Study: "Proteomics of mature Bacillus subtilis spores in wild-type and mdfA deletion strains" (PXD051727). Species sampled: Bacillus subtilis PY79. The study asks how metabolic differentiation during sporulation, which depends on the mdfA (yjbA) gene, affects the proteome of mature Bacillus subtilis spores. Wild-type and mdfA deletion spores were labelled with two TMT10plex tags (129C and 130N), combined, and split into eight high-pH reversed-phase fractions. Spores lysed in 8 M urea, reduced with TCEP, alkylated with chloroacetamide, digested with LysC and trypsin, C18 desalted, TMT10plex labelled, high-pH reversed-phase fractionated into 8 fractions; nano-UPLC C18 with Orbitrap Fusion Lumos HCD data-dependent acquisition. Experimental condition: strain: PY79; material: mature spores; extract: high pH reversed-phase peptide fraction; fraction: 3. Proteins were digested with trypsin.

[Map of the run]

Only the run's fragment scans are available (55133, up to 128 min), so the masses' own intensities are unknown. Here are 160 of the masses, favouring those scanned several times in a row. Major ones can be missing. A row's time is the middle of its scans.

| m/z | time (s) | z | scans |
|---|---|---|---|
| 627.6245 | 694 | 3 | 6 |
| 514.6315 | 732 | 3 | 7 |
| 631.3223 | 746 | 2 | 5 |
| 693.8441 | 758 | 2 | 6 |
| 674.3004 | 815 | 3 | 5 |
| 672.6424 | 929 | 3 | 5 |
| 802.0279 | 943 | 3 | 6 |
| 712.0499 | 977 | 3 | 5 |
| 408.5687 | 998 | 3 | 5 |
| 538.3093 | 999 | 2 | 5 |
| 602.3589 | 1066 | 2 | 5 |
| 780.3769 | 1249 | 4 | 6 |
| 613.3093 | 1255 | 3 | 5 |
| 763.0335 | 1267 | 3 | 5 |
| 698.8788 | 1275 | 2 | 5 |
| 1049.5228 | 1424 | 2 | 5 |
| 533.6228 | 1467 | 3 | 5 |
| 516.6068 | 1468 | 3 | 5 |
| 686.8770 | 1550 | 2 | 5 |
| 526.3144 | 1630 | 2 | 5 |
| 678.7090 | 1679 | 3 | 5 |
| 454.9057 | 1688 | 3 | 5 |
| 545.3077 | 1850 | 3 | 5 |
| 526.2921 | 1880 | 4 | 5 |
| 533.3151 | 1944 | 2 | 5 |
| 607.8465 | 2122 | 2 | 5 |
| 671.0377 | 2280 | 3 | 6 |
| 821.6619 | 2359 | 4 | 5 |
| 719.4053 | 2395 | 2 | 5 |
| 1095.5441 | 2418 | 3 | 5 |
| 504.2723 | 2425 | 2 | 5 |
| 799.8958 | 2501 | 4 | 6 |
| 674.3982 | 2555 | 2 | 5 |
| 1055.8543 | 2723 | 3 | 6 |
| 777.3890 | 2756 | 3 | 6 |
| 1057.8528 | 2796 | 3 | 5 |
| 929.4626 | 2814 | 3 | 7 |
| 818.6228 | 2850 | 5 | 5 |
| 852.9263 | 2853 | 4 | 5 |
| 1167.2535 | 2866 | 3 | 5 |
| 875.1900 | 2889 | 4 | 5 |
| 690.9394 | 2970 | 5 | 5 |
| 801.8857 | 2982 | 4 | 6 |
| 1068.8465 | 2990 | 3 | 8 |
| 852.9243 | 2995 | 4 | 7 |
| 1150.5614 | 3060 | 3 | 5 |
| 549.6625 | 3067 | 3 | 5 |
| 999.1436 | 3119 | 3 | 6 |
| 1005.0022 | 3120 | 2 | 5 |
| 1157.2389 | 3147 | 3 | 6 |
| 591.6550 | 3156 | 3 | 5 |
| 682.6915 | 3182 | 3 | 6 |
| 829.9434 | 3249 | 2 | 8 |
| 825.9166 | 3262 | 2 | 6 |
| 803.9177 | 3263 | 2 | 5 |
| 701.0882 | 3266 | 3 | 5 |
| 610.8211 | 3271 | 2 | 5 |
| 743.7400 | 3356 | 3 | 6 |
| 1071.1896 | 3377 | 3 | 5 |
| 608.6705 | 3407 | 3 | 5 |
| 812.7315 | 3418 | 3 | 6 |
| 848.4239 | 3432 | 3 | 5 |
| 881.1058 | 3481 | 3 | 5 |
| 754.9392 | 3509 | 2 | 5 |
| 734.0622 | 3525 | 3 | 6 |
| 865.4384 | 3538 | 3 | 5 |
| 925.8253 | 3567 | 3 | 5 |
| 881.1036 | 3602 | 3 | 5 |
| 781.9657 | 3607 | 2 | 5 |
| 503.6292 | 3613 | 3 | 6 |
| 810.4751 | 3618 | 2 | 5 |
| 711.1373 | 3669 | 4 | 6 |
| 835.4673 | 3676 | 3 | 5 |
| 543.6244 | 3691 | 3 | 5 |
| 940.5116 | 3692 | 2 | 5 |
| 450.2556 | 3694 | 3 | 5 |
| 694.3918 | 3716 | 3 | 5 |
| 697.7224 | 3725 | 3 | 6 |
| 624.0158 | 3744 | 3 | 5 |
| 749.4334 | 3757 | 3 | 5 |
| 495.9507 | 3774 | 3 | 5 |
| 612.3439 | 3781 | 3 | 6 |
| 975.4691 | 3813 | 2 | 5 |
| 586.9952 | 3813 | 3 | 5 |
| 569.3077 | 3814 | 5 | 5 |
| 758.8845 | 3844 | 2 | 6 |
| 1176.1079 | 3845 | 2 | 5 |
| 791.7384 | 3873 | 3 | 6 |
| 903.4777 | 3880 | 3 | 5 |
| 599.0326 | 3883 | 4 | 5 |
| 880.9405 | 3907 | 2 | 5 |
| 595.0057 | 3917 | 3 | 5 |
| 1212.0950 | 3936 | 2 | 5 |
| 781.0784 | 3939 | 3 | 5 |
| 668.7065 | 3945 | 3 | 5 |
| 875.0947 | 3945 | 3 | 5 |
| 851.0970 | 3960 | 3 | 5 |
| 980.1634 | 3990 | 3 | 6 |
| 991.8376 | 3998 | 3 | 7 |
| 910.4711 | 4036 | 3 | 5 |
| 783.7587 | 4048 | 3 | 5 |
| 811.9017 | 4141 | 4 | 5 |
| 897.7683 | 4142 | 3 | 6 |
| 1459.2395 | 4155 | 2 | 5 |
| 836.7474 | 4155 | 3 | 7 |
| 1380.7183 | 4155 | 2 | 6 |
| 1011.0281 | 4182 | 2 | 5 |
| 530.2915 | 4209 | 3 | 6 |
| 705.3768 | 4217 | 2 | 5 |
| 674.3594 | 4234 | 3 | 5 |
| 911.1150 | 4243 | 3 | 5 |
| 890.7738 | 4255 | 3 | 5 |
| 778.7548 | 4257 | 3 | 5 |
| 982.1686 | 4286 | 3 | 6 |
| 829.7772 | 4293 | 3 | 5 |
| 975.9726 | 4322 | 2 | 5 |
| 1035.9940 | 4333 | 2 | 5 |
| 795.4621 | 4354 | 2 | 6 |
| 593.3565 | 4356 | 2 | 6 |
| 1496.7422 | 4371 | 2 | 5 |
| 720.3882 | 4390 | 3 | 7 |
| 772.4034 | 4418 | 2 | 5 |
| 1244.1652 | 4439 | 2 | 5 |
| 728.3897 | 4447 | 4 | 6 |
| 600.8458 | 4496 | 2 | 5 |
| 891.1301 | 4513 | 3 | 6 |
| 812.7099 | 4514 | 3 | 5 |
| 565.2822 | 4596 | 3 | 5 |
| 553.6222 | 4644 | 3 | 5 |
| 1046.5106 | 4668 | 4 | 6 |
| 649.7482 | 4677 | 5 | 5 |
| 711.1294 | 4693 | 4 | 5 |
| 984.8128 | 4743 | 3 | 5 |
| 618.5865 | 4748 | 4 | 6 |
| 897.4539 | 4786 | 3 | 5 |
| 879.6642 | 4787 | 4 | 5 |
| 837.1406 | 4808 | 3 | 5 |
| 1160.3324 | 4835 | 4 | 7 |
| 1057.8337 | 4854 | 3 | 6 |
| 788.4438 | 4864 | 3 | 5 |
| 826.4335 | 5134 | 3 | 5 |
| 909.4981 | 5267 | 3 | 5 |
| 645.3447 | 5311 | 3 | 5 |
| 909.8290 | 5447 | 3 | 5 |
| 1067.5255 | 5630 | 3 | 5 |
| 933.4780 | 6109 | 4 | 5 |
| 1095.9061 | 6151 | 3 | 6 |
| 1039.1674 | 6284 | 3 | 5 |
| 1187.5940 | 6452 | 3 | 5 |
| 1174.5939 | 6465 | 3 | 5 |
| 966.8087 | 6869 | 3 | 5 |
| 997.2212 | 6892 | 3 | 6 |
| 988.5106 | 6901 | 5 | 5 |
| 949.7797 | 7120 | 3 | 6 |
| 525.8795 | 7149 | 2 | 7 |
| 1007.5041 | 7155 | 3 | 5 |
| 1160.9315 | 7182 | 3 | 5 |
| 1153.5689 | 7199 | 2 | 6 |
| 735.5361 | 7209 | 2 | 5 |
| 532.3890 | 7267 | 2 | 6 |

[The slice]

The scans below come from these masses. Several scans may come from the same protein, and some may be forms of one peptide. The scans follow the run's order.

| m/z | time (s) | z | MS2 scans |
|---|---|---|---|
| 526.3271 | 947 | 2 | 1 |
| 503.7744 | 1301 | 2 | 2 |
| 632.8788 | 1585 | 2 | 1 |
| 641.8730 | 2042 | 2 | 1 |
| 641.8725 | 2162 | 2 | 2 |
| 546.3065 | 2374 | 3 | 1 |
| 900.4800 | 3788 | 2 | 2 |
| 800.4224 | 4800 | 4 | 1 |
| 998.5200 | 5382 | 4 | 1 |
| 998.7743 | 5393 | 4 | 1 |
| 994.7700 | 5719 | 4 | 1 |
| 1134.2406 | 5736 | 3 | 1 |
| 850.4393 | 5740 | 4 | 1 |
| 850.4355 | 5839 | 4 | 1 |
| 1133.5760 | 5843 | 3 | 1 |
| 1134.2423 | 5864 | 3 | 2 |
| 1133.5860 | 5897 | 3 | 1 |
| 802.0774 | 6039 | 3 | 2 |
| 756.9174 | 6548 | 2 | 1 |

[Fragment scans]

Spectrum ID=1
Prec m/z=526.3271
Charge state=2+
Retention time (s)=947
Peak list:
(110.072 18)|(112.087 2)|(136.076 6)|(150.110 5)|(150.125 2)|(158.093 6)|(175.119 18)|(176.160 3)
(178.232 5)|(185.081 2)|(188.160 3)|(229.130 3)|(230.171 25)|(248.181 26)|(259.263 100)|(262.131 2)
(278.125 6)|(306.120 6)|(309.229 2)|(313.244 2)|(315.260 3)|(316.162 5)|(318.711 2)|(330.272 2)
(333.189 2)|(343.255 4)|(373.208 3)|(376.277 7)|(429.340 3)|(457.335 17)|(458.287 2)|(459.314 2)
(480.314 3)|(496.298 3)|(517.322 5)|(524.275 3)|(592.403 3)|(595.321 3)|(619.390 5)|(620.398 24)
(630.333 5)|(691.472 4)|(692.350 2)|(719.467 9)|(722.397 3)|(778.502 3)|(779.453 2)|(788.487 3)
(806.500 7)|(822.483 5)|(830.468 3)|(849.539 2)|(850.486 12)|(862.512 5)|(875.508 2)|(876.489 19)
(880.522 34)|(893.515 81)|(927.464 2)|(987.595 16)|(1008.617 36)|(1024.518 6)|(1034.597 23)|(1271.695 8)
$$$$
Top candidate: K(tmt)VYVSAR
Assignment confidence: weak
Protein: Large ribosomal subunit protein bL28 (rpmB, P37807), if the peptide is right
Matched peaks: {"intact tag": 230.171, "b3": 620.398, "y1": 175.119, "b2": 457.335, "b4": 719.467, "b5": 806.500, "immonium Y": 136.076, "y1-NH3": 158.093, "parent-H2O²⁺": 517.322, "y3-NH3": 316.162, "a4": 691.472, "b5-H2O": 788.487, "a3": 592.403, "y2-NH3": 229.130, "y5": 595.321, "a2": 429.340, "a5": 778.502, "a1": 330.272, "y3": 333.189, "immonium R-NH3": 112.087}

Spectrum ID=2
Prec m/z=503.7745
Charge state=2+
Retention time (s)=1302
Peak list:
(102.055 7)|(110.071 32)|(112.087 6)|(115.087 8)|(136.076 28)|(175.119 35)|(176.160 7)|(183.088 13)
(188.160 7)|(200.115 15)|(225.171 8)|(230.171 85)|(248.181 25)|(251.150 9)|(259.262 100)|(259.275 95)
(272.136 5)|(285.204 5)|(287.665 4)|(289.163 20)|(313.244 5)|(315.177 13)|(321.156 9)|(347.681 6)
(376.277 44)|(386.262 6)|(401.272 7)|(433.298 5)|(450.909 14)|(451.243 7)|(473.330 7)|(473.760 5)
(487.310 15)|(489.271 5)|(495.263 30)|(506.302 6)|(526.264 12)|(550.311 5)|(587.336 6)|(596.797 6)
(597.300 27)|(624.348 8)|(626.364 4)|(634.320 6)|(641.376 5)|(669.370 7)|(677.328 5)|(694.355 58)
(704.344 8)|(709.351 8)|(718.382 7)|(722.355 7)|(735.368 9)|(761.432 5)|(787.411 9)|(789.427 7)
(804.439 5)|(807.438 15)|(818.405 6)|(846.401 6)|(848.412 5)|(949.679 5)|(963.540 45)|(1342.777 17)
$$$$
Top candidate: (tmt)-SSNISNR
Assignment confidence: very weak
Protein: SPbeta prophage-derived uncharacterized protein YopH (yopH, O31930), if the peptide is right
Matched peaks: {"intact tag": 230.171, "y1": 175.119, "parent-NH3²⁺": 495.263, "y2": 289.163, "b5": 718.382, "immonium R-NH3": 112.087, "y4": 489.271, "y2-NH3": 272.136}

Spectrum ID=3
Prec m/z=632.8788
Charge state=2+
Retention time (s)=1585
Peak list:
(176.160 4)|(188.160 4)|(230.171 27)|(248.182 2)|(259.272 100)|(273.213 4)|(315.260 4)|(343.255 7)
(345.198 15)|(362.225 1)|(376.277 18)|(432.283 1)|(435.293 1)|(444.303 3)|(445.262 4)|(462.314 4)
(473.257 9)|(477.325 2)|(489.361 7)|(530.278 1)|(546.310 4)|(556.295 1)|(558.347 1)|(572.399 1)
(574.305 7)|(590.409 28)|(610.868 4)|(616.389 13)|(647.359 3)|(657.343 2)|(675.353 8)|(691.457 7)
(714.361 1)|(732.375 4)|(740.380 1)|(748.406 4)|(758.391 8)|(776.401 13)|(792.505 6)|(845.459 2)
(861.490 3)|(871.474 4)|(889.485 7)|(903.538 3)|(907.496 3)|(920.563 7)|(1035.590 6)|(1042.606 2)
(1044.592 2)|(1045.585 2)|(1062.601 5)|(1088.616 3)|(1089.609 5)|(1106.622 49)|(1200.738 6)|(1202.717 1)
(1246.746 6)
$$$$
Top candidate: (tmt)-DQTTTIK(tmt)
Assignment confidence: very strong
Protein: Large ribosomal subunit assembly factor BipA (bipA, O07631)
Matched peaks: {"y3": 590.409, "intact tag": 230.171, "y1": 376.277, "b1": 345.198, "b5": 776.401, "b2": 473.257, "b4": 675.353, "b5-H2O": 758.391, "b3": 574.305, "y4": 691.457, "y2": 489.361, "y6": 920.563, "b6": 889.485, "y5": 792.505, "a2": 445.262, "b6-H2O": 871.474, "a3": 546.310, "a5": 748.406, "a6": 861.490, "y6-NH3": 903.538, "a4": 647.359, "b4-H2O": 657.343, "b3-H2O": 556.295, "y3-H2O": 572.399}

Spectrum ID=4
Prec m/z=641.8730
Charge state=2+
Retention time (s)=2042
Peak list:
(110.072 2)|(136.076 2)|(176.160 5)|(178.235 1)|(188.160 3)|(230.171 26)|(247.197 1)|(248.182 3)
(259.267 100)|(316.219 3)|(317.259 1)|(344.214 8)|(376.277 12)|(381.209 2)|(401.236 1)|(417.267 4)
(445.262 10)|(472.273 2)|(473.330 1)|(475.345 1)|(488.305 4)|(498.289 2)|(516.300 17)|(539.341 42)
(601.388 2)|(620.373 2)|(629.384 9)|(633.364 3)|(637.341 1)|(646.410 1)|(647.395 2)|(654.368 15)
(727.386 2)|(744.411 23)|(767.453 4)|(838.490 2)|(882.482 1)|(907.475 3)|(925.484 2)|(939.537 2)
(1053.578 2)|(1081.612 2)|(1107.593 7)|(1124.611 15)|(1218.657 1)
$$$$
Top candidate: (tmt)-NTAIN(deam)YK(tmt)
Assignment confidence: very strong
Protein: Large ribosomal subunit assembly factor BipA (bipA, O07631)
Matched peaks: {"y2": 539.341, "intact tag": 230.171, "b5": 744.411, "b3": 516.300, "y3": 654.368, "y1": 376.277, "b2": 445.262, "b4": 629.384, "b1": 344.214, "y4": 767.453, "a3": 488.305, "a2": 417.267, "parent-NH3²⁺": 633.364, "a1": 316.219, "b6": 907.475, "a4": 601.388, "y6": 939.537, "y5": 838.490, "b3-H2O": 498.289, "b5-NH3": 727.386, "immonium Y": 136.076, "y3-NH3": 637.341}

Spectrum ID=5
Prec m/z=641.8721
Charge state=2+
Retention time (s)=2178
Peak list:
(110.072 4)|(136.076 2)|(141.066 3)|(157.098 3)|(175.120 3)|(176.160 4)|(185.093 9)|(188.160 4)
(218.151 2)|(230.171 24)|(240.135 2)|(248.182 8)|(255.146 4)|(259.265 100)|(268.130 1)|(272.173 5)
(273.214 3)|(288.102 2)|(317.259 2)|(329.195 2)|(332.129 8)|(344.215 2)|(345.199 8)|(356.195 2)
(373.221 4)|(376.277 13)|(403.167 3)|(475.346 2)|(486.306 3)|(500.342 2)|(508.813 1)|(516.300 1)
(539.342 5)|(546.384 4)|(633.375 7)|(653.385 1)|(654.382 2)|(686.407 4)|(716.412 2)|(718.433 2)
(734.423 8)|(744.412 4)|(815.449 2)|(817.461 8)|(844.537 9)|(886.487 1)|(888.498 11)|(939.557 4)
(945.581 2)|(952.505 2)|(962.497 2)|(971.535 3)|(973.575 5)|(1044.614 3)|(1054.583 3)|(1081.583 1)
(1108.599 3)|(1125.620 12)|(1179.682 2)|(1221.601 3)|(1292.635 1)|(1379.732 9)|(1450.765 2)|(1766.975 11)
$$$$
Top candidate: (tmt)-N(deam)TAINYK(tmt)
Assignment confidence: very weak
Competing matches: (tmt)-NTAIN(deam)YK(tmt) (very weak)
These differ only in where the modification sits.
Protein: Large ribosomal subunit assembly factor BipA (bipA, O07631), if the peptide is right
Matched peaks, taking the likeliest candidate: {"intact tag": 230.171, "y1": 376.277, "b1": 345.199, "y2": 539.342, "b5": 744.412, "immonium Y": 136.076, "y3": 653.385}

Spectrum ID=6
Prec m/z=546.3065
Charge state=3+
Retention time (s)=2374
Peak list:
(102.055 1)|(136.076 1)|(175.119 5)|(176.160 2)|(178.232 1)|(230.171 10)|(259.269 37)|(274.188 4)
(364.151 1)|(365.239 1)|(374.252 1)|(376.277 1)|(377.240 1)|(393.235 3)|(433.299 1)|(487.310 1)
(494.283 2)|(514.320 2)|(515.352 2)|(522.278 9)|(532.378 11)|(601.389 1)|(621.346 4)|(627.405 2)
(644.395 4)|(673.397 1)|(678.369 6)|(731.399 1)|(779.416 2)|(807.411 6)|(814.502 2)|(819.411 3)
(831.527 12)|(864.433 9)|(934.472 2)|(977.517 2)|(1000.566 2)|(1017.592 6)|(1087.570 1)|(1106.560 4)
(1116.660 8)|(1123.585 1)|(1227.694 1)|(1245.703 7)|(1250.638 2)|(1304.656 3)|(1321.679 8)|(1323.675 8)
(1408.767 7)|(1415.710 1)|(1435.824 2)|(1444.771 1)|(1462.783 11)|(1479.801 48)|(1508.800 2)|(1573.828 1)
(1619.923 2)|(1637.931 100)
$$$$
Top candidate: none found

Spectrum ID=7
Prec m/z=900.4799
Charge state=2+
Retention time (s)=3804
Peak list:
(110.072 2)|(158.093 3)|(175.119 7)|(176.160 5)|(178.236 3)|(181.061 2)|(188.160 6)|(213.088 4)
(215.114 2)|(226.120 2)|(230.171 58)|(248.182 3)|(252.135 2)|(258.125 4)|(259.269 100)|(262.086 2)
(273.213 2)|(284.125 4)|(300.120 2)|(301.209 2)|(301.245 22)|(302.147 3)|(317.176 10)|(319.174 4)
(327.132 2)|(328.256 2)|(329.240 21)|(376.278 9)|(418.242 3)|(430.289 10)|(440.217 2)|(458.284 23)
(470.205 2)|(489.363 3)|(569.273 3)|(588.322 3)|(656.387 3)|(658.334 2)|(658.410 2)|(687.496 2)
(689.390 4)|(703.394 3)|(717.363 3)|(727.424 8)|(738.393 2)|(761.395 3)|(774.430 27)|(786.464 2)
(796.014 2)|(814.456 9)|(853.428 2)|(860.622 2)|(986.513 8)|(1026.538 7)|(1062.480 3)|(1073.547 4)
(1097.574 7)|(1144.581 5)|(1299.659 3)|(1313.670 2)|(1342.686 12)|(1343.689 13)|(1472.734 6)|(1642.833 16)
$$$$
Top candidate: (tmt)-VEPTASPDAWVVSGR
Assignment confidence: very strong
Protein: Large ribosomal subunit assembly factor BipA (bipA, O07631)
Matched peaks: {"intact tag": 230.171, "y7": 774.430, "b2": 458.284, "a1": 301.245, "b1": 329.240, "y13 M+1": 1343.689, "y13": 1342.686, "a2": 430.289, "b6": 814.456, "y9": 986.513, "b5": 727.424, "y1": 175.119, "b9": 1097.574, "b8": 1026.538, "y11": 1144.581, "int(PDA)": 284.125, "y3": 319.174, "y10": 1073.547, "y3-NH3": 302.147, "y1-NH3": 158.093, "b4": 656.387, "y6": 703.394, "int(PDAWV)": 569.273, "y4": 418.242, "int(SPD)": 300.120, "int(PDAW)": 470.205, "y2-NH3": 215.114, "a6": 786.464}

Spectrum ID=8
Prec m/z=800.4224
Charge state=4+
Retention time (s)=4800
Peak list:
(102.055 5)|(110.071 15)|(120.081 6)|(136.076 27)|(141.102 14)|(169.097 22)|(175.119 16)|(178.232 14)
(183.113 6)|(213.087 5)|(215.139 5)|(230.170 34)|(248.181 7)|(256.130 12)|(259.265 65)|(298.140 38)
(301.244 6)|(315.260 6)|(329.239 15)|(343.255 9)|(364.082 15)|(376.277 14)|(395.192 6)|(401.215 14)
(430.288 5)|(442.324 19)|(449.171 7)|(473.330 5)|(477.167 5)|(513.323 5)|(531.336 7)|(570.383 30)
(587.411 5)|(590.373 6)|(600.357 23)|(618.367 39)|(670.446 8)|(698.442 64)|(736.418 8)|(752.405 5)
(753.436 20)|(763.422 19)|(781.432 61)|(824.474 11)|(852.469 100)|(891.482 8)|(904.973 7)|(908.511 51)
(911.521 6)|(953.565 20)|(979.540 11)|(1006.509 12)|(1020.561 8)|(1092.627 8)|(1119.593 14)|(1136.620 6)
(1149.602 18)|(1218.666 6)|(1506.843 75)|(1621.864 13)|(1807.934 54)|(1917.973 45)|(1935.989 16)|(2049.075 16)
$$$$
Top candidate: (tmt)-ISTSYAPAEIQGEDGTIVIDTIHRPER via the M+1 peak
Assignment confidence: very strong
Protein: scyllo-inositol 2-dehydrogenase (NADP(+)) IolU (iolU, O05265)
Matched peaks: {"b6": 852.469, "y13": 1506.843, "b5": 781.432, "y16": 1807.934, "y7": 908.511, "y17-H2O": 1917.973, "b4": 618.367, "int(PAE)": 298.140, "intact tag": 230.170, "immonium Y": 136.076, "b4-H2O": 600.357, "int(AP)": 169.097, "a5": 753.436, "b5-H2O": 763.422, "b9": 1149.602, "y1": 175.119, "y17": 1935.989, "y18": 2049.075, "immonium H": 110.071, "int(AP-CO)": 141.102, "y3": 401.215, "y9-NH3": 1119.593, "y14": 1621.864, "y8-NH3": 1006.509, "a6": 824.474, "b1": 343.255, "b8": 1020.561, "y7-NH3": 891.482, "b3": 531.336, "y9": 1136.620, "a1": 315.260, "a4": 590.373, "y10-NH3": 1218.666, "immonium E": 102.055, "b2": 430.288, "int(TI)": 215.139, "b3-H2O": 513.323}

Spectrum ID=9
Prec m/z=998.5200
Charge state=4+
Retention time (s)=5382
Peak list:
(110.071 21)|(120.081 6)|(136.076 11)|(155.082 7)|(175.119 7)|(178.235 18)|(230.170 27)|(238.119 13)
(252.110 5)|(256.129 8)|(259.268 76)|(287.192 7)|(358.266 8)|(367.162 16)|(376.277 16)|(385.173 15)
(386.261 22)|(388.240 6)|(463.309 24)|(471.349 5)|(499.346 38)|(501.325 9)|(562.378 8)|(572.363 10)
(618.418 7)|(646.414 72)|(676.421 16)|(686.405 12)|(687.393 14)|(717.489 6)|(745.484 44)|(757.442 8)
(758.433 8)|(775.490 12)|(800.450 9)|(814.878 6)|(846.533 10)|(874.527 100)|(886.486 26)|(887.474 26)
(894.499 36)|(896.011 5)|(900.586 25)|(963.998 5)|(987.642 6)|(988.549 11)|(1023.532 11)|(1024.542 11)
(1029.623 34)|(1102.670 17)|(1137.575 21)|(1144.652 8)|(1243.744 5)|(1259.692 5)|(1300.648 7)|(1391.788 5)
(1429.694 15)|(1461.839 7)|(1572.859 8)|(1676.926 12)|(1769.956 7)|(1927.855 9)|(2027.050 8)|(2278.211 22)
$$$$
Top candidate: (tmt)-GVIFVEPGTEVYEGM(ox)IVGEHNRDN(deam)DLVVNVSK(tmt)
Assignment confidence: weak
Competing matches: (tmt)-GVIFVEPGTEVYEGM(ox)IVGEHNRDNDLVVNVSK(tmt) via the M+1 peak (very weak); (tmt)-GVIFVEPGTEVYEGM(ox)IVGEHN(deam)RDNDLVVNVSK(tmt) (very weak)
A deamidated peptide is hard to tell from a heavier isotope of the unmodified one.
Protein: Large ribosomal subunit assembly factor BipA (bipA, O07631)
Matched peaks, taking the likeliest candidate: {"b6": 874.527, "b4": 646.414, "b5": 745.484, "b3": 499.346, "intact tag": 230.170, "y2": 463.309, "y19-CH4SO": 2278.211, "b2": 386.261, "immonium H": 110.071, "y8": 1102.670, "y4": 676.421, "y1": 376.277, "int(EPGT)": 385.173, "int(PGT-H2O)": 238.119, "y5": 775.490, "immonium Y": 136.076, "a6": 846.533, "int(PGT)": 256.129, "y3": 562.378, "a2": 358.266, "int(PG)": 155.082, "a4": 618.418, "b1": 287.192, "y7": 987.642, "a5": 717.489, "immonium F": 120.081, "int(HN)": 252.110, "a3": 471.349}

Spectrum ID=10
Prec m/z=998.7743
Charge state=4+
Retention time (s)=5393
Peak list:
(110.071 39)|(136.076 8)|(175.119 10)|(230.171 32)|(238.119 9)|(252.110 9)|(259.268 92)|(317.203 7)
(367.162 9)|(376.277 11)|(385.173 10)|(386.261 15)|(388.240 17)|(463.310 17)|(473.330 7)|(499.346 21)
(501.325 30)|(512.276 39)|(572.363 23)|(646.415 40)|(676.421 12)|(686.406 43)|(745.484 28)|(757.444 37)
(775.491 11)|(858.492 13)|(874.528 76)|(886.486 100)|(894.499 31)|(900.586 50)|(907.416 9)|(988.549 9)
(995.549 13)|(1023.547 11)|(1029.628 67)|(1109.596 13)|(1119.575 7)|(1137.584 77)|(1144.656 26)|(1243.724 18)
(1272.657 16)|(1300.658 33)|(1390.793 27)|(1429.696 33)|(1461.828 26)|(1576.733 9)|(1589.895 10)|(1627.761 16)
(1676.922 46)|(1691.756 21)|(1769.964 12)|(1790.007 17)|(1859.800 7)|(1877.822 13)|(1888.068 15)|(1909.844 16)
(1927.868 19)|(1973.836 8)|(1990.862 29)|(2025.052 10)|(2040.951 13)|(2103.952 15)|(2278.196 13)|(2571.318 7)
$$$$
Top candidate: (tmt)-GVIFVEPGTEVYEGM(ox)IVGEHNRDNDLVVNVSK(tmt) via the M+2 peak
Assignment confidence: moderate
Competing matches: (tmt)-GVIFVEPGTEVYEGM(ox)IVGEHNRDN(deam)DLVVNVSK(tmt) via the M+1 peak (very weak); (tmt)-GVIFVEPGTEVYEGM(ox)IVGEHN(deam)RDNDLVVNVSK(tmt) via the M+1 peak (very weak)
A deamidated peptide is hard to tell from a heavier isotope of the unmodified one.
Protein: Large ribosomal subunit assembly factor BipA (bipA, O07631)
Matched peaks, taking the likeliest candidate: {"b6": 874.528, "b4": 646.415, "immonium H": 110.071, "intact tag": 230.171, "b5": 745.484, "b3": 499.346, "y2": 463.310, "b2": 386.261, "y4": 676.421, "y1": 376.277, "y5": 775.491, "immonium Y": 136.076}

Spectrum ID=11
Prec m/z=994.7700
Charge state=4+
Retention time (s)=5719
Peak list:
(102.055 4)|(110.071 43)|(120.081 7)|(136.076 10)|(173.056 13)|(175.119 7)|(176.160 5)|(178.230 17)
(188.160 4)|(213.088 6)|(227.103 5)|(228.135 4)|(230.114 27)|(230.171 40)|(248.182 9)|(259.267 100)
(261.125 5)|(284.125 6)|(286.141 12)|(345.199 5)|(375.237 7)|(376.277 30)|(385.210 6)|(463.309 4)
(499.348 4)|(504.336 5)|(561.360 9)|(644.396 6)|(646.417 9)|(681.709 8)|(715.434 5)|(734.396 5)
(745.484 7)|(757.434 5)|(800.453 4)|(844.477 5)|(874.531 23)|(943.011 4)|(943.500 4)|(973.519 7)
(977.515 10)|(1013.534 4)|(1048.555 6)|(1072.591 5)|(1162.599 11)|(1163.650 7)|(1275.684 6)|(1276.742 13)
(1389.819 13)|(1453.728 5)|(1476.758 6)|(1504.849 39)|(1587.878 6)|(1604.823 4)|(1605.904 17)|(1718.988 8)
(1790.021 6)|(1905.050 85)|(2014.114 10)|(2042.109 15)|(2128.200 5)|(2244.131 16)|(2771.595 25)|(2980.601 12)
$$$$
Top candidate: (tmt)-GVIFVEPGTEVYEGMIVGEHN(deam)RDN(deam)DLVVNVSK(tmt)
Assignment confidence: very weak
Competing matches: (tmt)-GVIFVEPGTEVYEGMIVGEHNRDN(deam)DLVVNVSK(tmt) via the M+1 peak (very weak); (tmt)-GVIFVEPGTEVYEGMIVGEHN(deam)RDNDLVVNVSK(tmt) via the M+1 peak (very weak); (tmt)-GVIFVEPGTEVYEGMIVGEHNRDN(deam)DLVVN(deam)VSK(tmt) (very weak)
Protein: Large ribosomal subunit assembly factor BipA (bipA, O07631), if the peptide is right
Matched peaks, taking the likeliest candidate: {"immonium H": 110.071, "intact tag": 230.171, "y1": 376.277, "b6": 874.531, "immonium Y": 136.076, "b4": 646.417, "immonium F": 120.081, "b5": 745.484, "immonium E": 102.055, "y16²⁺": 1013.534, "b3": 499.348, "y2": 463.309}

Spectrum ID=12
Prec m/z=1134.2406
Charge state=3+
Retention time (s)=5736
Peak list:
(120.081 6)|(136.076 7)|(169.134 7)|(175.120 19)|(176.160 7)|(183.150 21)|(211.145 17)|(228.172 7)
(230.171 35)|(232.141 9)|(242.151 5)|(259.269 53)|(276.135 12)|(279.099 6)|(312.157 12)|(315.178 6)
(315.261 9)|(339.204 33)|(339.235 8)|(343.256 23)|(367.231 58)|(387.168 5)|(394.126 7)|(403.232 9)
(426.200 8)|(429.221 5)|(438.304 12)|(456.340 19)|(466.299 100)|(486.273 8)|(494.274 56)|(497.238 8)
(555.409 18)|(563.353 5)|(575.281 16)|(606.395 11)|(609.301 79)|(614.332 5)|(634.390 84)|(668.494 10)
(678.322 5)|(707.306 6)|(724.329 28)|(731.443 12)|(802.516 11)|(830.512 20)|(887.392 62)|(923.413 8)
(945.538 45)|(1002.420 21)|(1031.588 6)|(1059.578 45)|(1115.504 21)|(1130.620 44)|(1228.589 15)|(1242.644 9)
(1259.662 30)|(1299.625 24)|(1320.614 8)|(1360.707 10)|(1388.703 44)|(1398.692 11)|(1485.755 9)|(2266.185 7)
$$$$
Top candidate: (tmt)-HVPAPVDNAEEPLQFQVALLDYN(deam)DYVGR via the M+1 peak
Assignment confidence: strong
Protein: Large ribosomal subunit assembly factor BipA (bipA, O07631)
Matched peaks: {"b2": 466.299, "b4": 634.390, "y5": 609.301, "y7": 887.392, "b1": 367.231, "y4": 494.274, "b8": 1059.578, "b7": 945.538, "b9": 1130.620, "b11": 1388.703, "intact tag": 230.171, "int(PLQ)": 339.204, "b10": 1259.662, "y6": 724.329, "y11": 1299.625, "y8": 1002.420, "int(PL-CO)": 183.150, "y9": 1115.504, "b6": 830.512, "y1": 175.120, "int(PL)": 211.145, "y10": 1228.589, "a2": 438.304, "int(QF)": 276.135, "int(PVD)": 312.157, "b5": 731.443, "a4": 606.395, "a6": 802.516, "y12": 1398.692, "a11": 1360.707, "b12": 1485.755, "y2": 232.141, "b10-NH3": 1242.644, "int(PLQF)": 486.273, "int(PVDNA)": 497.238, "int(PVDN)": 426.200, "a1": 339.235, "immonium Y": 136.076, "int(DYN(deam))": 394.126, "immonium F": 120.081, "int(DY)": 279.099, "y6-NH3": 707.306, "a8": 1031.588, "b3": 563.353, "int(PLQFQ)": 614.332, "int(LQ)": 242.151}

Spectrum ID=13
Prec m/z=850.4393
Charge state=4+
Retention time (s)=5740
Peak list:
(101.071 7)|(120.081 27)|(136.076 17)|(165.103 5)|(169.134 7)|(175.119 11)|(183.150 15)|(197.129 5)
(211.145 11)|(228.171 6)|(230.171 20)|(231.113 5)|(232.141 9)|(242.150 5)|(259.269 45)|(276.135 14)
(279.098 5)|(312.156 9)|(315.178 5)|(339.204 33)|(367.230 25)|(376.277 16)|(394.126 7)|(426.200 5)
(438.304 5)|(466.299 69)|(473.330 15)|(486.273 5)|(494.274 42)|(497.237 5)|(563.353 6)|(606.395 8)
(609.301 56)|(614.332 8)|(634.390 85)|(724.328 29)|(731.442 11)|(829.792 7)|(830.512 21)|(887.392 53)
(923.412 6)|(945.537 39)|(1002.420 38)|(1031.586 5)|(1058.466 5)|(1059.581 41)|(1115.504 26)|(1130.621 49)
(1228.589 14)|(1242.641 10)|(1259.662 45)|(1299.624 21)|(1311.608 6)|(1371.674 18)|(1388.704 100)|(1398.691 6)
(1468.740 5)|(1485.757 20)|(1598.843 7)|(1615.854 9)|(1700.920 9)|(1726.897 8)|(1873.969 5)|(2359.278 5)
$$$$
Top candidate: (tmt)-HVPAPVDNAEEPLQFQVALLDYNDYVGR
Assignment confidence: very strong
Protein: Large ribosomal subunit assembly factor BipA (bipA, O07631)
Matched peaks: {"b11": 1388.704, "b4": 634.390, "b2": 466.299, "y5": 609.301, "b9": 1130.621, "b10": 1259.662, "y4": 494.274, "b8": 1059.581, "b7": 945.537, "int(PLQ)": 339.204, "immonium F": 120.081, "b1": 367.230, "b6": 830.512, "b12": 1485.757, "intact tag": 230.171, "b11-NH3": 1371.674, "immonium Y": 136.076, "int(PL-CO)": 183.150, "int(QF)": 276.135, "int(PL)": 211.145, "y1": 175.119, "b5": 731.442, "b10-NH3": 1242.641, "y2": 232.141, "int(PVD)": 312.156, "b14": 1726.897, "int(PLQFQ)": 614.332, "a4": 606.395, "b13": 1598.843, "immonium Q": 101.071, "int(VP-CO)": 169.134, "b3": 563.353, "int(PVDN)": 426.200, "b15": 1873.969, "int(PLQF)": 486.273, "a2": 438.304, "int(PVDNA)": 497.237, "int(LQ)": 242.150, "a8": 1031.586, "b12-NH3": 1468.740, "int(VP)": 197.129, "int(DY)": 279.098}

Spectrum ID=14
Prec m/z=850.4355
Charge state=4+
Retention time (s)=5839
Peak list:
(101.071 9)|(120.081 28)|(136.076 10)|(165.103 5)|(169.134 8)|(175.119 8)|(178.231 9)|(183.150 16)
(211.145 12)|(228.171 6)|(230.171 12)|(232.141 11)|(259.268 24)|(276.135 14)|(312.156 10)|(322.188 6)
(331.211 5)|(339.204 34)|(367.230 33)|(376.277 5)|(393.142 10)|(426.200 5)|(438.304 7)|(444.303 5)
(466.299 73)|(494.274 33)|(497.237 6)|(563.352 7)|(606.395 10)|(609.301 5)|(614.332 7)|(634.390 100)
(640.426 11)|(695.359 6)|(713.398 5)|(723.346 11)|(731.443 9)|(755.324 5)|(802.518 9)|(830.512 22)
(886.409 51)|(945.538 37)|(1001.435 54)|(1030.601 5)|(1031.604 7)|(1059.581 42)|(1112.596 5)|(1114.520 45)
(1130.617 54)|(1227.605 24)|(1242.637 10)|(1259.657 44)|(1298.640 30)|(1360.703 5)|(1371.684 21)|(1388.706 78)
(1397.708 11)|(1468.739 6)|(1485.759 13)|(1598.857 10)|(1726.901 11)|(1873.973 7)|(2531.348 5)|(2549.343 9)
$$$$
The same precursor as scan 13, but 2 min later. Shared peaks include scan 13's b12, b13, b14, b15, y1, y2, y4 and y5.
Top candidate: (tmt)-HVPAPVDNAEEPLQFQVALLDYNDYVGR
Assignment confidence: very strong
Protein: Large ribosomal subunit assembly factor BipA (bipA, O07631)
Matched peaks: {"b4": 634.390, "b11": 1388.706, "b2": 466.299, "b9": 1130.617, "y8": 1001.435, "y7": 886.409, "y9": 1114.520, "b10": 1259.657, "b8": 1059.581, "b7": 945.538, "int(PLQ)": 339.204, "y4": 494.274, "b1": 367.230, "y11": 1298.640, "immonium F": 120.081, "y10": 1227.605, "b6": 830.512, "b11-NH3": 1371.684, "int(PL-CO)": 183.150, "int(QF)": 276.135, "b12": 1485.759, "intact tag": 230.171, "int(PL)": 211.145, "y6": 723.346, "b14": 1726.901, "y12": 1397.708, "y2": 232.141, "immonium Y": 136.076, "b13": 1598.857, "int(PVD)": 312.156, "int(DYN)": 393.142, "b10-NH3": 1242.637, "a4": 606.395, "b5": 731.443, "immonium Q": 101.071, "a6": 802.518, "y1": 175.119, "int(PLQFQ)": 614.332, "a2": 438.304, "b15": 1873.973, "b3": 563.352, "b12-NH3": 1468.739, "int(PVDNA)": 497.237, "y5": 609.301, "a11": 1360.703, "int(PVDN)": 426.200, "y3": 331.211, "int(PLQFQV)": 713.398}

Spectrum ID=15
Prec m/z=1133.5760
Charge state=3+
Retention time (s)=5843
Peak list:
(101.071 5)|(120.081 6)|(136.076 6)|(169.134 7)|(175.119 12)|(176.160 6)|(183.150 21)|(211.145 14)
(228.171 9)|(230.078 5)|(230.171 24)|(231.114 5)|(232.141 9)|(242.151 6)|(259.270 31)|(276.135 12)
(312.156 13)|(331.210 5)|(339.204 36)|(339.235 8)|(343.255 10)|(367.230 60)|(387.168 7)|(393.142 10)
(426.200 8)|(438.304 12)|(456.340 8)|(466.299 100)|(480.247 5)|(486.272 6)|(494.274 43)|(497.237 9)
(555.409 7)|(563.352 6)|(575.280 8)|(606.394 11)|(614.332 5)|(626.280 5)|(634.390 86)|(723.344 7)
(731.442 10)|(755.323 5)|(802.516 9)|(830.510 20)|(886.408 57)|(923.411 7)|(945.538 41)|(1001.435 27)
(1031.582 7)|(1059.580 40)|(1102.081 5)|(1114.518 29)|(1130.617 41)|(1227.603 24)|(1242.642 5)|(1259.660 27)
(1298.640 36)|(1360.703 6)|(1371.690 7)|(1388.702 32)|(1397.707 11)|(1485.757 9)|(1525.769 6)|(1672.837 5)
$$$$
The same neutral mass as scan 14, in a different charge state and at about the same time. Shared peaks include scan 14's y4, y6, y7, y8, y9, y10, y11 and y12.
Top candidate: (tmt)-HVPAPVDNAEEPLQFQVALLDYNDYVGR
Assignment confidence: very strong
Protein: Large ribosomal subunit assembly factor BipA (bipA, O07631)
Matched peaks: {"b2": 466.299, "b4": 634.390, "b1": 367.230, "y7": 886.408, "y4": 494.274, "b7": 945.538, "b9": 1130.617, "b8": 1059.580, "int(PLQ)": 339.204, "y11": 1298.640, "b11": 1388.702, "y9": 1114.518, "b10": 1259.660, "y8": 1001.435, "intact tag": 230.171, "y10": 1227.603, "int(PL-CO)": 183.150, "b6": 830.510, "int(PL)": 211.145, "int(PVD)": 312.156, "y1": 175.119, "a2": 438.304, "int(QF)": 276.135, "a4": 606.394, "y12": 1397.707, "b5": 731.442, "int(DYN)": 393.142, "a6": 802.516, "y2": 232.141, "int(PVDNA)": 497.237, "b12": 1485.757, "a1": 339.235, "int(PVDN)": 426.200, "y6": 723.344, "a8": 1031.582, "a11": 1360.703, "b3": 563.352, "int(PLQF)": 486.272, "immonium Y": 136.076, "y13": 1525.769, "int(LQ)": 242.151, "immonium F": 120.081, "int(PAPVD)": 480.247, "int(PVDNAE)": 626.280, "immonium Q": 101.071, "y3": 331.210, "b10-NH3": 1242.642, "int(PLQFQ)": 614.332, "y14": 1672.837, "int(DN)": 230.078}

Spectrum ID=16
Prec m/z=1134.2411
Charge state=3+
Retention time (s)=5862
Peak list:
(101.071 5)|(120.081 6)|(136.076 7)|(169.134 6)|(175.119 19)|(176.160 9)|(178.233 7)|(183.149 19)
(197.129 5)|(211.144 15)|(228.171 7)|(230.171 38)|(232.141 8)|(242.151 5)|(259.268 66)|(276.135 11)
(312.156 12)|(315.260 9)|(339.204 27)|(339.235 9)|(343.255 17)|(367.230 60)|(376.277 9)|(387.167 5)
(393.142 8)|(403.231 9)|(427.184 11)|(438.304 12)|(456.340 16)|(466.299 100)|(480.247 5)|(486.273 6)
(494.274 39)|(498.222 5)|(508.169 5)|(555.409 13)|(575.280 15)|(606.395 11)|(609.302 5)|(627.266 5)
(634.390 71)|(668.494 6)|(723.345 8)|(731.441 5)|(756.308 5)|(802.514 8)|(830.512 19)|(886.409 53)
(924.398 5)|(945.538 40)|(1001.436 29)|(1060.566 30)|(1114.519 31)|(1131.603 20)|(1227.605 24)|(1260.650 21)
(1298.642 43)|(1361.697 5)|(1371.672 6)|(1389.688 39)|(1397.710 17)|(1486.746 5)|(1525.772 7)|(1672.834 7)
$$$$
Top candidate: (tmt)-HVPAPVDN(deam)AEEPLQFQVALLDYNDYVGR via the M+1 peak
Assignment confidence: strong
Protein: Large ribosomal subunit assembly factor BipA (bipA, O07631)
Matched peaks: {"b2": 466.299, "b4": 634.390, "b1": 367.230, "y7": 886.409, "y11": 1298.642, "b7": 945.538, "b11": 1389.688, "y4": 494.274, "intact tag": 230.171, "y9": 1114.519, "b8": 1060.566, "y8": 1001.436, "int(PLQ)": 339.204, "y10": 1227.605, "b10": 1260.650, "b9": 1131.603, "b6": 830.512, "int(PL-CO)": 183.149, "y1": 175.119, "y12": 1397.710, "int(PL)": 211.144, "int(PVD)": 312.156, "a2": 438.304, "int(QF)": 276.135, "int(PVDN(deam))": 427.184, "a4": 606.395, "a1": 339.235, "int(DYN)": 393.142, "y2": 232.141, "y6": 723.345, "a6": 802.514, "y14": 1672.834, "immonium Y": 136.076, "y13": 1525.772, "immonium F": 120.081, "b11-H2O": 1371.672, "int(PLQF)": 486.273, "int(VP-CO)": 169.134, "b12": 1486.746, "int(PVDN(deam)AE)": 627.266, "a11": 1361.697, "int(DYND)": 508.169, "y5": 609.302, "immonium Q": 101.071, "b5": 731.441, "int(PVDN(deam)A)": 498.222, "int(PAPVD)": 480.247, "int(VP)": 197.129, "int(LQ)": 242.151}

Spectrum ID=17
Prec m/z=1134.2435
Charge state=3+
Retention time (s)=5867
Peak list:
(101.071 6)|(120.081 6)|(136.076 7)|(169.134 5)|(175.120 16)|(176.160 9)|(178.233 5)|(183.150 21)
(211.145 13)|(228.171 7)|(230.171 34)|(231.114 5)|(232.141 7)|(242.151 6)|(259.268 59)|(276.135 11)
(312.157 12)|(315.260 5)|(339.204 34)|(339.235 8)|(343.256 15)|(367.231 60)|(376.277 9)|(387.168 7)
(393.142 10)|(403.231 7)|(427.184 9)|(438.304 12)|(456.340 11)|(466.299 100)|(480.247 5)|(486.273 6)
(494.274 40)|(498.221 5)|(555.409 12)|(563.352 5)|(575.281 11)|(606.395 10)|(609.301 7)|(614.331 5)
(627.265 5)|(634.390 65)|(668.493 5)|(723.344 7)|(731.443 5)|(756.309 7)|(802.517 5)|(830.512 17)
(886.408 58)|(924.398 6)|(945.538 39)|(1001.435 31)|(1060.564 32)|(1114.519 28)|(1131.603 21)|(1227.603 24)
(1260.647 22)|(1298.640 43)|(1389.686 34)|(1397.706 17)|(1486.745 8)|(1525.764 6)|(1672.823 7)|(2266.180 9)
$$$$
Top candidate: (tmt)-HVPAPVDN(deam)AEEPLQFQVALLDYNDYVGR via the M+1 peak
Assignment confidence: strong
Protein: Large ribosomal subunit assembly factor BipA (bipA, O07631)
Matched peaks: {"b2": 466.299, "b4": 634.390, "b1": 367.231, "y7": 886.408, "y11": 1298.640, "y4": 494.274, "b7": 945.538, "b11": 1389.686, "int(PLQ)": 339.204, "intact tag": 230.171, "b8": 1060.564, "y8": 1001.435, "y9": 1114.519, "y10": 1227.603, "b10": 1260.647, "int(PL-CO)": 183.150, "b9": 1131.603, "y12": 1397.706, "b6": 830.512, "y1": 175.120, "int(PL)": 211.145, "int(PVD)": 312.157, "a2": 438.304, "int(QF)": 276.135, "a4": 606.395, "int(DYN)": 393.142, "int(PVDN(deam))": 427.184, "b12": 1486.745, "a1": 339.235, "y2": 232.141, "immonium Y": 136.076, "y5": 609.301, "y6": 723.344, "int(PLQF)": 486.273, "int(LQ)": 242.151, "immonium Q": 101.071, "immonium F": 120.081, "y13": 1525.764, "int(PVDN(deam)A)": 498.221, "int(PAPVD)": 480.247, "int(PVDN(deam)AE)": 627.265, "a6": 802.517, "int(PLQFQ)": 614.331, "b3": 563.352, "b5": 731.443}

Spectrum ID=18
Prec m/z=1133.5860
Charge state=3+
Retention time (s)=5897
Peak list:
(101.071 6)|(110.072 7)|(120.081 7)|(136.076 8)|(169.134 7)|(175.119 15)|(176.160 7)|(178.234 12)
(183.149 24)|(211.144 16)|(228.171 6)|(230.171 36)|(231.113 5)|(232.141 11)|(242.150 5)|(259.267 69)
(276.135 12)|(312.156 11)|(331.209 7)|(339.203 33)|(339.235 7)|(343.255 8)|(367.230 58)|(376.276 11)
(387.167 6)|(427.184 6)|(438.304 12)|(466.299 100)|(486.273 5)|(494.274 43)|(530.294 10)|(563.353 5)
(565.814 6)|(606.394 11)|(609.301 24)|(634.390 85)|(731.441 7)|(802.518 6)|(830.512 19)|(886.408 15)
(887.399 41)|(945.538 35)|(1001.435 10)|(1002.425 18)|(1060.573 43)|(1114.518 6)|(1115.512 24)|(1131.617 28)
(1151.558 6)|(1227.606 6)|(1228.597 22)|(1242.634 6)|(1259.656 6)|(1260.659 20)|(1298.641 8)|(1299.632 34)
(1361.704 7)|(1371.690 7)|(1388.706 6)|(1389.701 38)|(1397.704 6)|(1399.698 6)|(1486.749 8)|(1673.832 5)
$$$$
The same neutral mass as scan 13, in a different charge state, but 3 min later. Recurring here: that scan's b6, b7, b10, b11, y1, y2, y4 and y5.
Top candidate: (tmt)-HVPAPVDNAEEPLQFQVALLDYNDYVGR
Assignment confidence: strong
Protein: Large ribosomal subunit assembly factor BipA (bipA, O07631)
Matched peaks: {"b2": 466.299, "b4": 634.390, "b1": 367.230, "y4": 494.274, "intact tag": 230.171, "b7": 945.538, "int(PLQ)": 339.203, "y5": 609.301, "int(PL-CO)": 183.149, "b6": 830.512, "int(PL)": 211.144, "y1": 175.119, "y7": 886.408, "a2": 438.304, "int(QF)": 276.135, "a4": 606.394, "int(PVD)": 312.156, "y2": 232.141, "y8": 1001.435, "b8²⁺": 530.294, "y11": 1298.641, "immonium Y": 136.076, "b5": 731.441, "immonium H": 110.072, "immonium F": 120.081, "b11-NH3": 1371.690, "a1": 339.235, "y3": 331.209, "y9": 1114.518, "b10": 1259.656, "b11": 1388.706, "int(AEEP)": 427.184, "a6": 802.518, "b9²⁺": 565.814, "immonium Q": 101.071, "b10-NH3": 1242.634, "y12": 1397.704, "y10": 1227.606, "int(PLQF)": 486.273, "b3": 563.353, "int(LQ)": 242.150}

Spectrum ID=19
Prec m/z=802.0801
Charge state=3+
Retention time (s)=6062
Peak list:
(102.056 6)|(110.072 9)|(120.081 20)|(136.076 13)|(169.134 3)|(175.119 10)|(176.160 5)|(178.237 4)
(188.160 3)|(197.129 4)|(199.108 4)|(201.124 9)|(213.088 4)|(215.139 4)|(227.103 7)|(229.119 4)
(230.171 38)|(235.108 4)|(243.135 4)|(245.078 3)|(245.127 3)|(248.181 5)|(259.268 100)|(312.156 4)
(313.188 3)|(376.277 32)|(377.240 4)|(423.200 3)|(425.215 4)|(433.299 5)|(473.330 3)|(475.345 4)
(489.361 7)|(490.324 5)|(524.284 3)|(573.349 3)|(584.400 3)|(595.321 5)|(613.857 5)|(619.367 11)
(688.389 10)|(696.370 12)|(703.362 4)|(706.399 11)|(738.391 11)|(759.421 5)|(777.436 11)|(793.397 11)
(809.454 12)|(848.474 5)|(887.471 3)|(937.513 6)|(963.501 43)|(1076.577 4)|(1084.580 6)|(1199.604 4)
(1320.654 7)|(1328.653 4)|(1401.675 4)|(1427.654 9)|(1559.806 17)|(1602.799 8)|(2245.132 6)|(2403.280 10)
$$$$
Top candidate: (tmt)-FLESAADIEDFQLTAVYSR
Assignment confidence: very strong
Protein: scyllo-inositol 2-dehydrogenase (NADP(+)) IolU (iolU, O05265)
Matched peaks: {"b7": 963.501, "intact tag": 230.171, "immonium F": 120.081, "immonium Y": 136.076, "y7": 809.454, "y6": 696.370, "b4": 706.399, "b5": 777.436, "b3": 619.367, "y1": 175.119, "b4-H2O": 688.389, "b10": 1320.654, "y9": 1084.580, "y8": 937.513, "immonium E": 102.056, "b2": 490.324, "b6": 848.474, "b5-H2O": 759.421, "y5": 595.321, "y3": 425.215, "y10": 1199.604, "b1": 377.240, "y11": 1328.653, "b8": 1076.577, "y2-NH3": 245.127, "y4": 524.284}

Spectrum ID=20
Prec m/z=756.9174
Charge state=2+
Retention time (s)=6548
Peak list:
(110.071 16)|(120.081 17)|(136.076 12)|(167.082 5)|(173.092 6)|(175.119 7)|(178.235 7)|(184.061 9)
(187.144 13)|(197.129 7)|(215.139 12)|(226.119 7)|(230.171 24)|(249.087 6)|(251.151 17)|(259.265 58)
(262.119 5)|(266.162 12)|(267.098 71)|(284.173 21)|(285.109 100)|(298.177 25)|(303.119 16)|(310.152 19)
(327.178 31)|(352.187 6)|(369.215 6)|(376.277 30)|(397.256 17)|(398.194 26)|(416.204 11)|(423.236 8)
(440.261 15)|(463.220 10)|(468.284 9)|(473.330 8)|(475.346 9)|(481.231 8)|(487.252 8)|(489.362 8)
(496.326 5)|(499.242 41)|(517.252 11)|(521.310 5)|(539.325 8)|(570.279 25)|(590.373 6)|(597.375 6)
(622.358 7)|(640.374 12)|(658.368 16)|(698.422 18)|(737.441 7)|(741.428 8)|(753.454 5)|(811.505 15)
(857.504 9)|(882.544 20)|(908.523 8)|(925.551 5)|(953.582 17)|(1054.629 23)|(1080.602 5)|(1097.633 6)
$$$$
Top candidate: unassigned

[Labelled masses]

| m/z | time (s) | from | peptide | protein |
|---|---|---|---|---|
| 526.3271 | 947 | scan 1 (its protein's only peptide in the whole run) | K(tmt)VYVSAR (only a guess) | rpmB, if the peptide is right (rests on one peptide) |
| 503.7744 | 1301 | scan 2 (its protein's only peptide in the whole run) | (tmt)-SSNISNR (only a guess) | yopH, if the peptide is right (rests on one peptide) |
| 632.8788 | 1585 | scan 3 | (tmt)-DQTTTIK(tmt) | bipA |
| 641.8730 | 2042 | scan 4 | (tmt)-NTAIN(deam)YK(tmt) | bipA |
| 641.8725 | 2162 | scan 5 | (tmt)-N(deam)TAINYK(tmt) (only a guess) | bipA, if the peptide is right |
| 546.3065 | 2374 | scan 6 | unknown | - |
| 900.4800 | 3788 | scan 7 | (tmt)-VEPTASPDAWVVSGR | bipA |
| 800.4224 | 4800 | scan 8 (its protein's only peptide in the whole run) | (tmt)-ISTSYAPAEIQGEDGTIVIDTIHRPER via the M+1 peak | iolU (rests on one peptide) |
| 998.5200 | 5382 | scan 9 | (tmt)-GVIFVEPGTEVYEGM(ox)IVGEHNRDN(deam)DLVVNVSK(tmt) (uncertain) | bipA |
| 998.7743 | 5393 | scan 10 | (tmt)-GVIFVEPGTEVYEGM(ox)IVGEHNRDNDLVVNVSK(tmt) via the M+2 peak (uncertain) | bipA |
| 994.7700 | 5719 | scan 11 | (tmt)-GVIFVEPGTEVYEGMIVGEHN(deam)RDN(deam)DLVVNVSK(tmt) (only a guess) | bipA, if the peptide is right |
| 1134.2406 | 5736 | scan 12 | (tmt)-HVPAPVDNAEEPLQFQVALLDYN(deam)DYVGR via the M+1 peak | bipA |
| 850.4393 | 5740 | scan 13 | (tmt)-HVPAPVDNAEEPLQFQVALLDYNDYVGR | bipA |
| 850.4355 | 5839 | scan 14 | (tmt)-HVPAPVDNAEEPLQFQVALLDYNDYVGR | bipA |
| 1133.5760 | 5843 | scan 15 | (tmt)-HVPAPVDNAEEPLQFQVALLDYNDYVGR | bipA |
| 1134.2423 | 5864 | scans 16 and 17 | (tmt)-HVPAPVDN(deam)AEEPLQFQVALLDYNDYVGR via the M+1 peak | bipA |
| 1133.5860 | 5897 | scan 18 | (tmt)-HVPAPVDNAEEPLQFQVALLDYNDYVGR | bipA |
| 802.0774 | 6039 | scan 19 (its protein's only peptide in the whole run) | (tmt)-FLESAADIEDFQLTAVYSR | iolU (rests on one peptide) |
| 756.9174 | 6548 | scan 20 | unknown | - |

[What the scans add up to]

- Scans 3, 4, 7, 9, 10, 12, 13, 14, 15, 16, 17 and 18: 5 peptides of Large ribosomal subunit assembly factor BipA (bipA, O07631). These scans cover residues 62-68, 195-222, 349-363, 510-541 and 554-560 of its 612 residues. Scans 5 and 11 may belong here too.
- Scans 8 and 19: 2 peptides of scyllo-inositol 2-dehydrogenase (NADP(+)) IolU (iolU, O05265). These scans cover residues 16-34 and 231-257 of its 328 residues.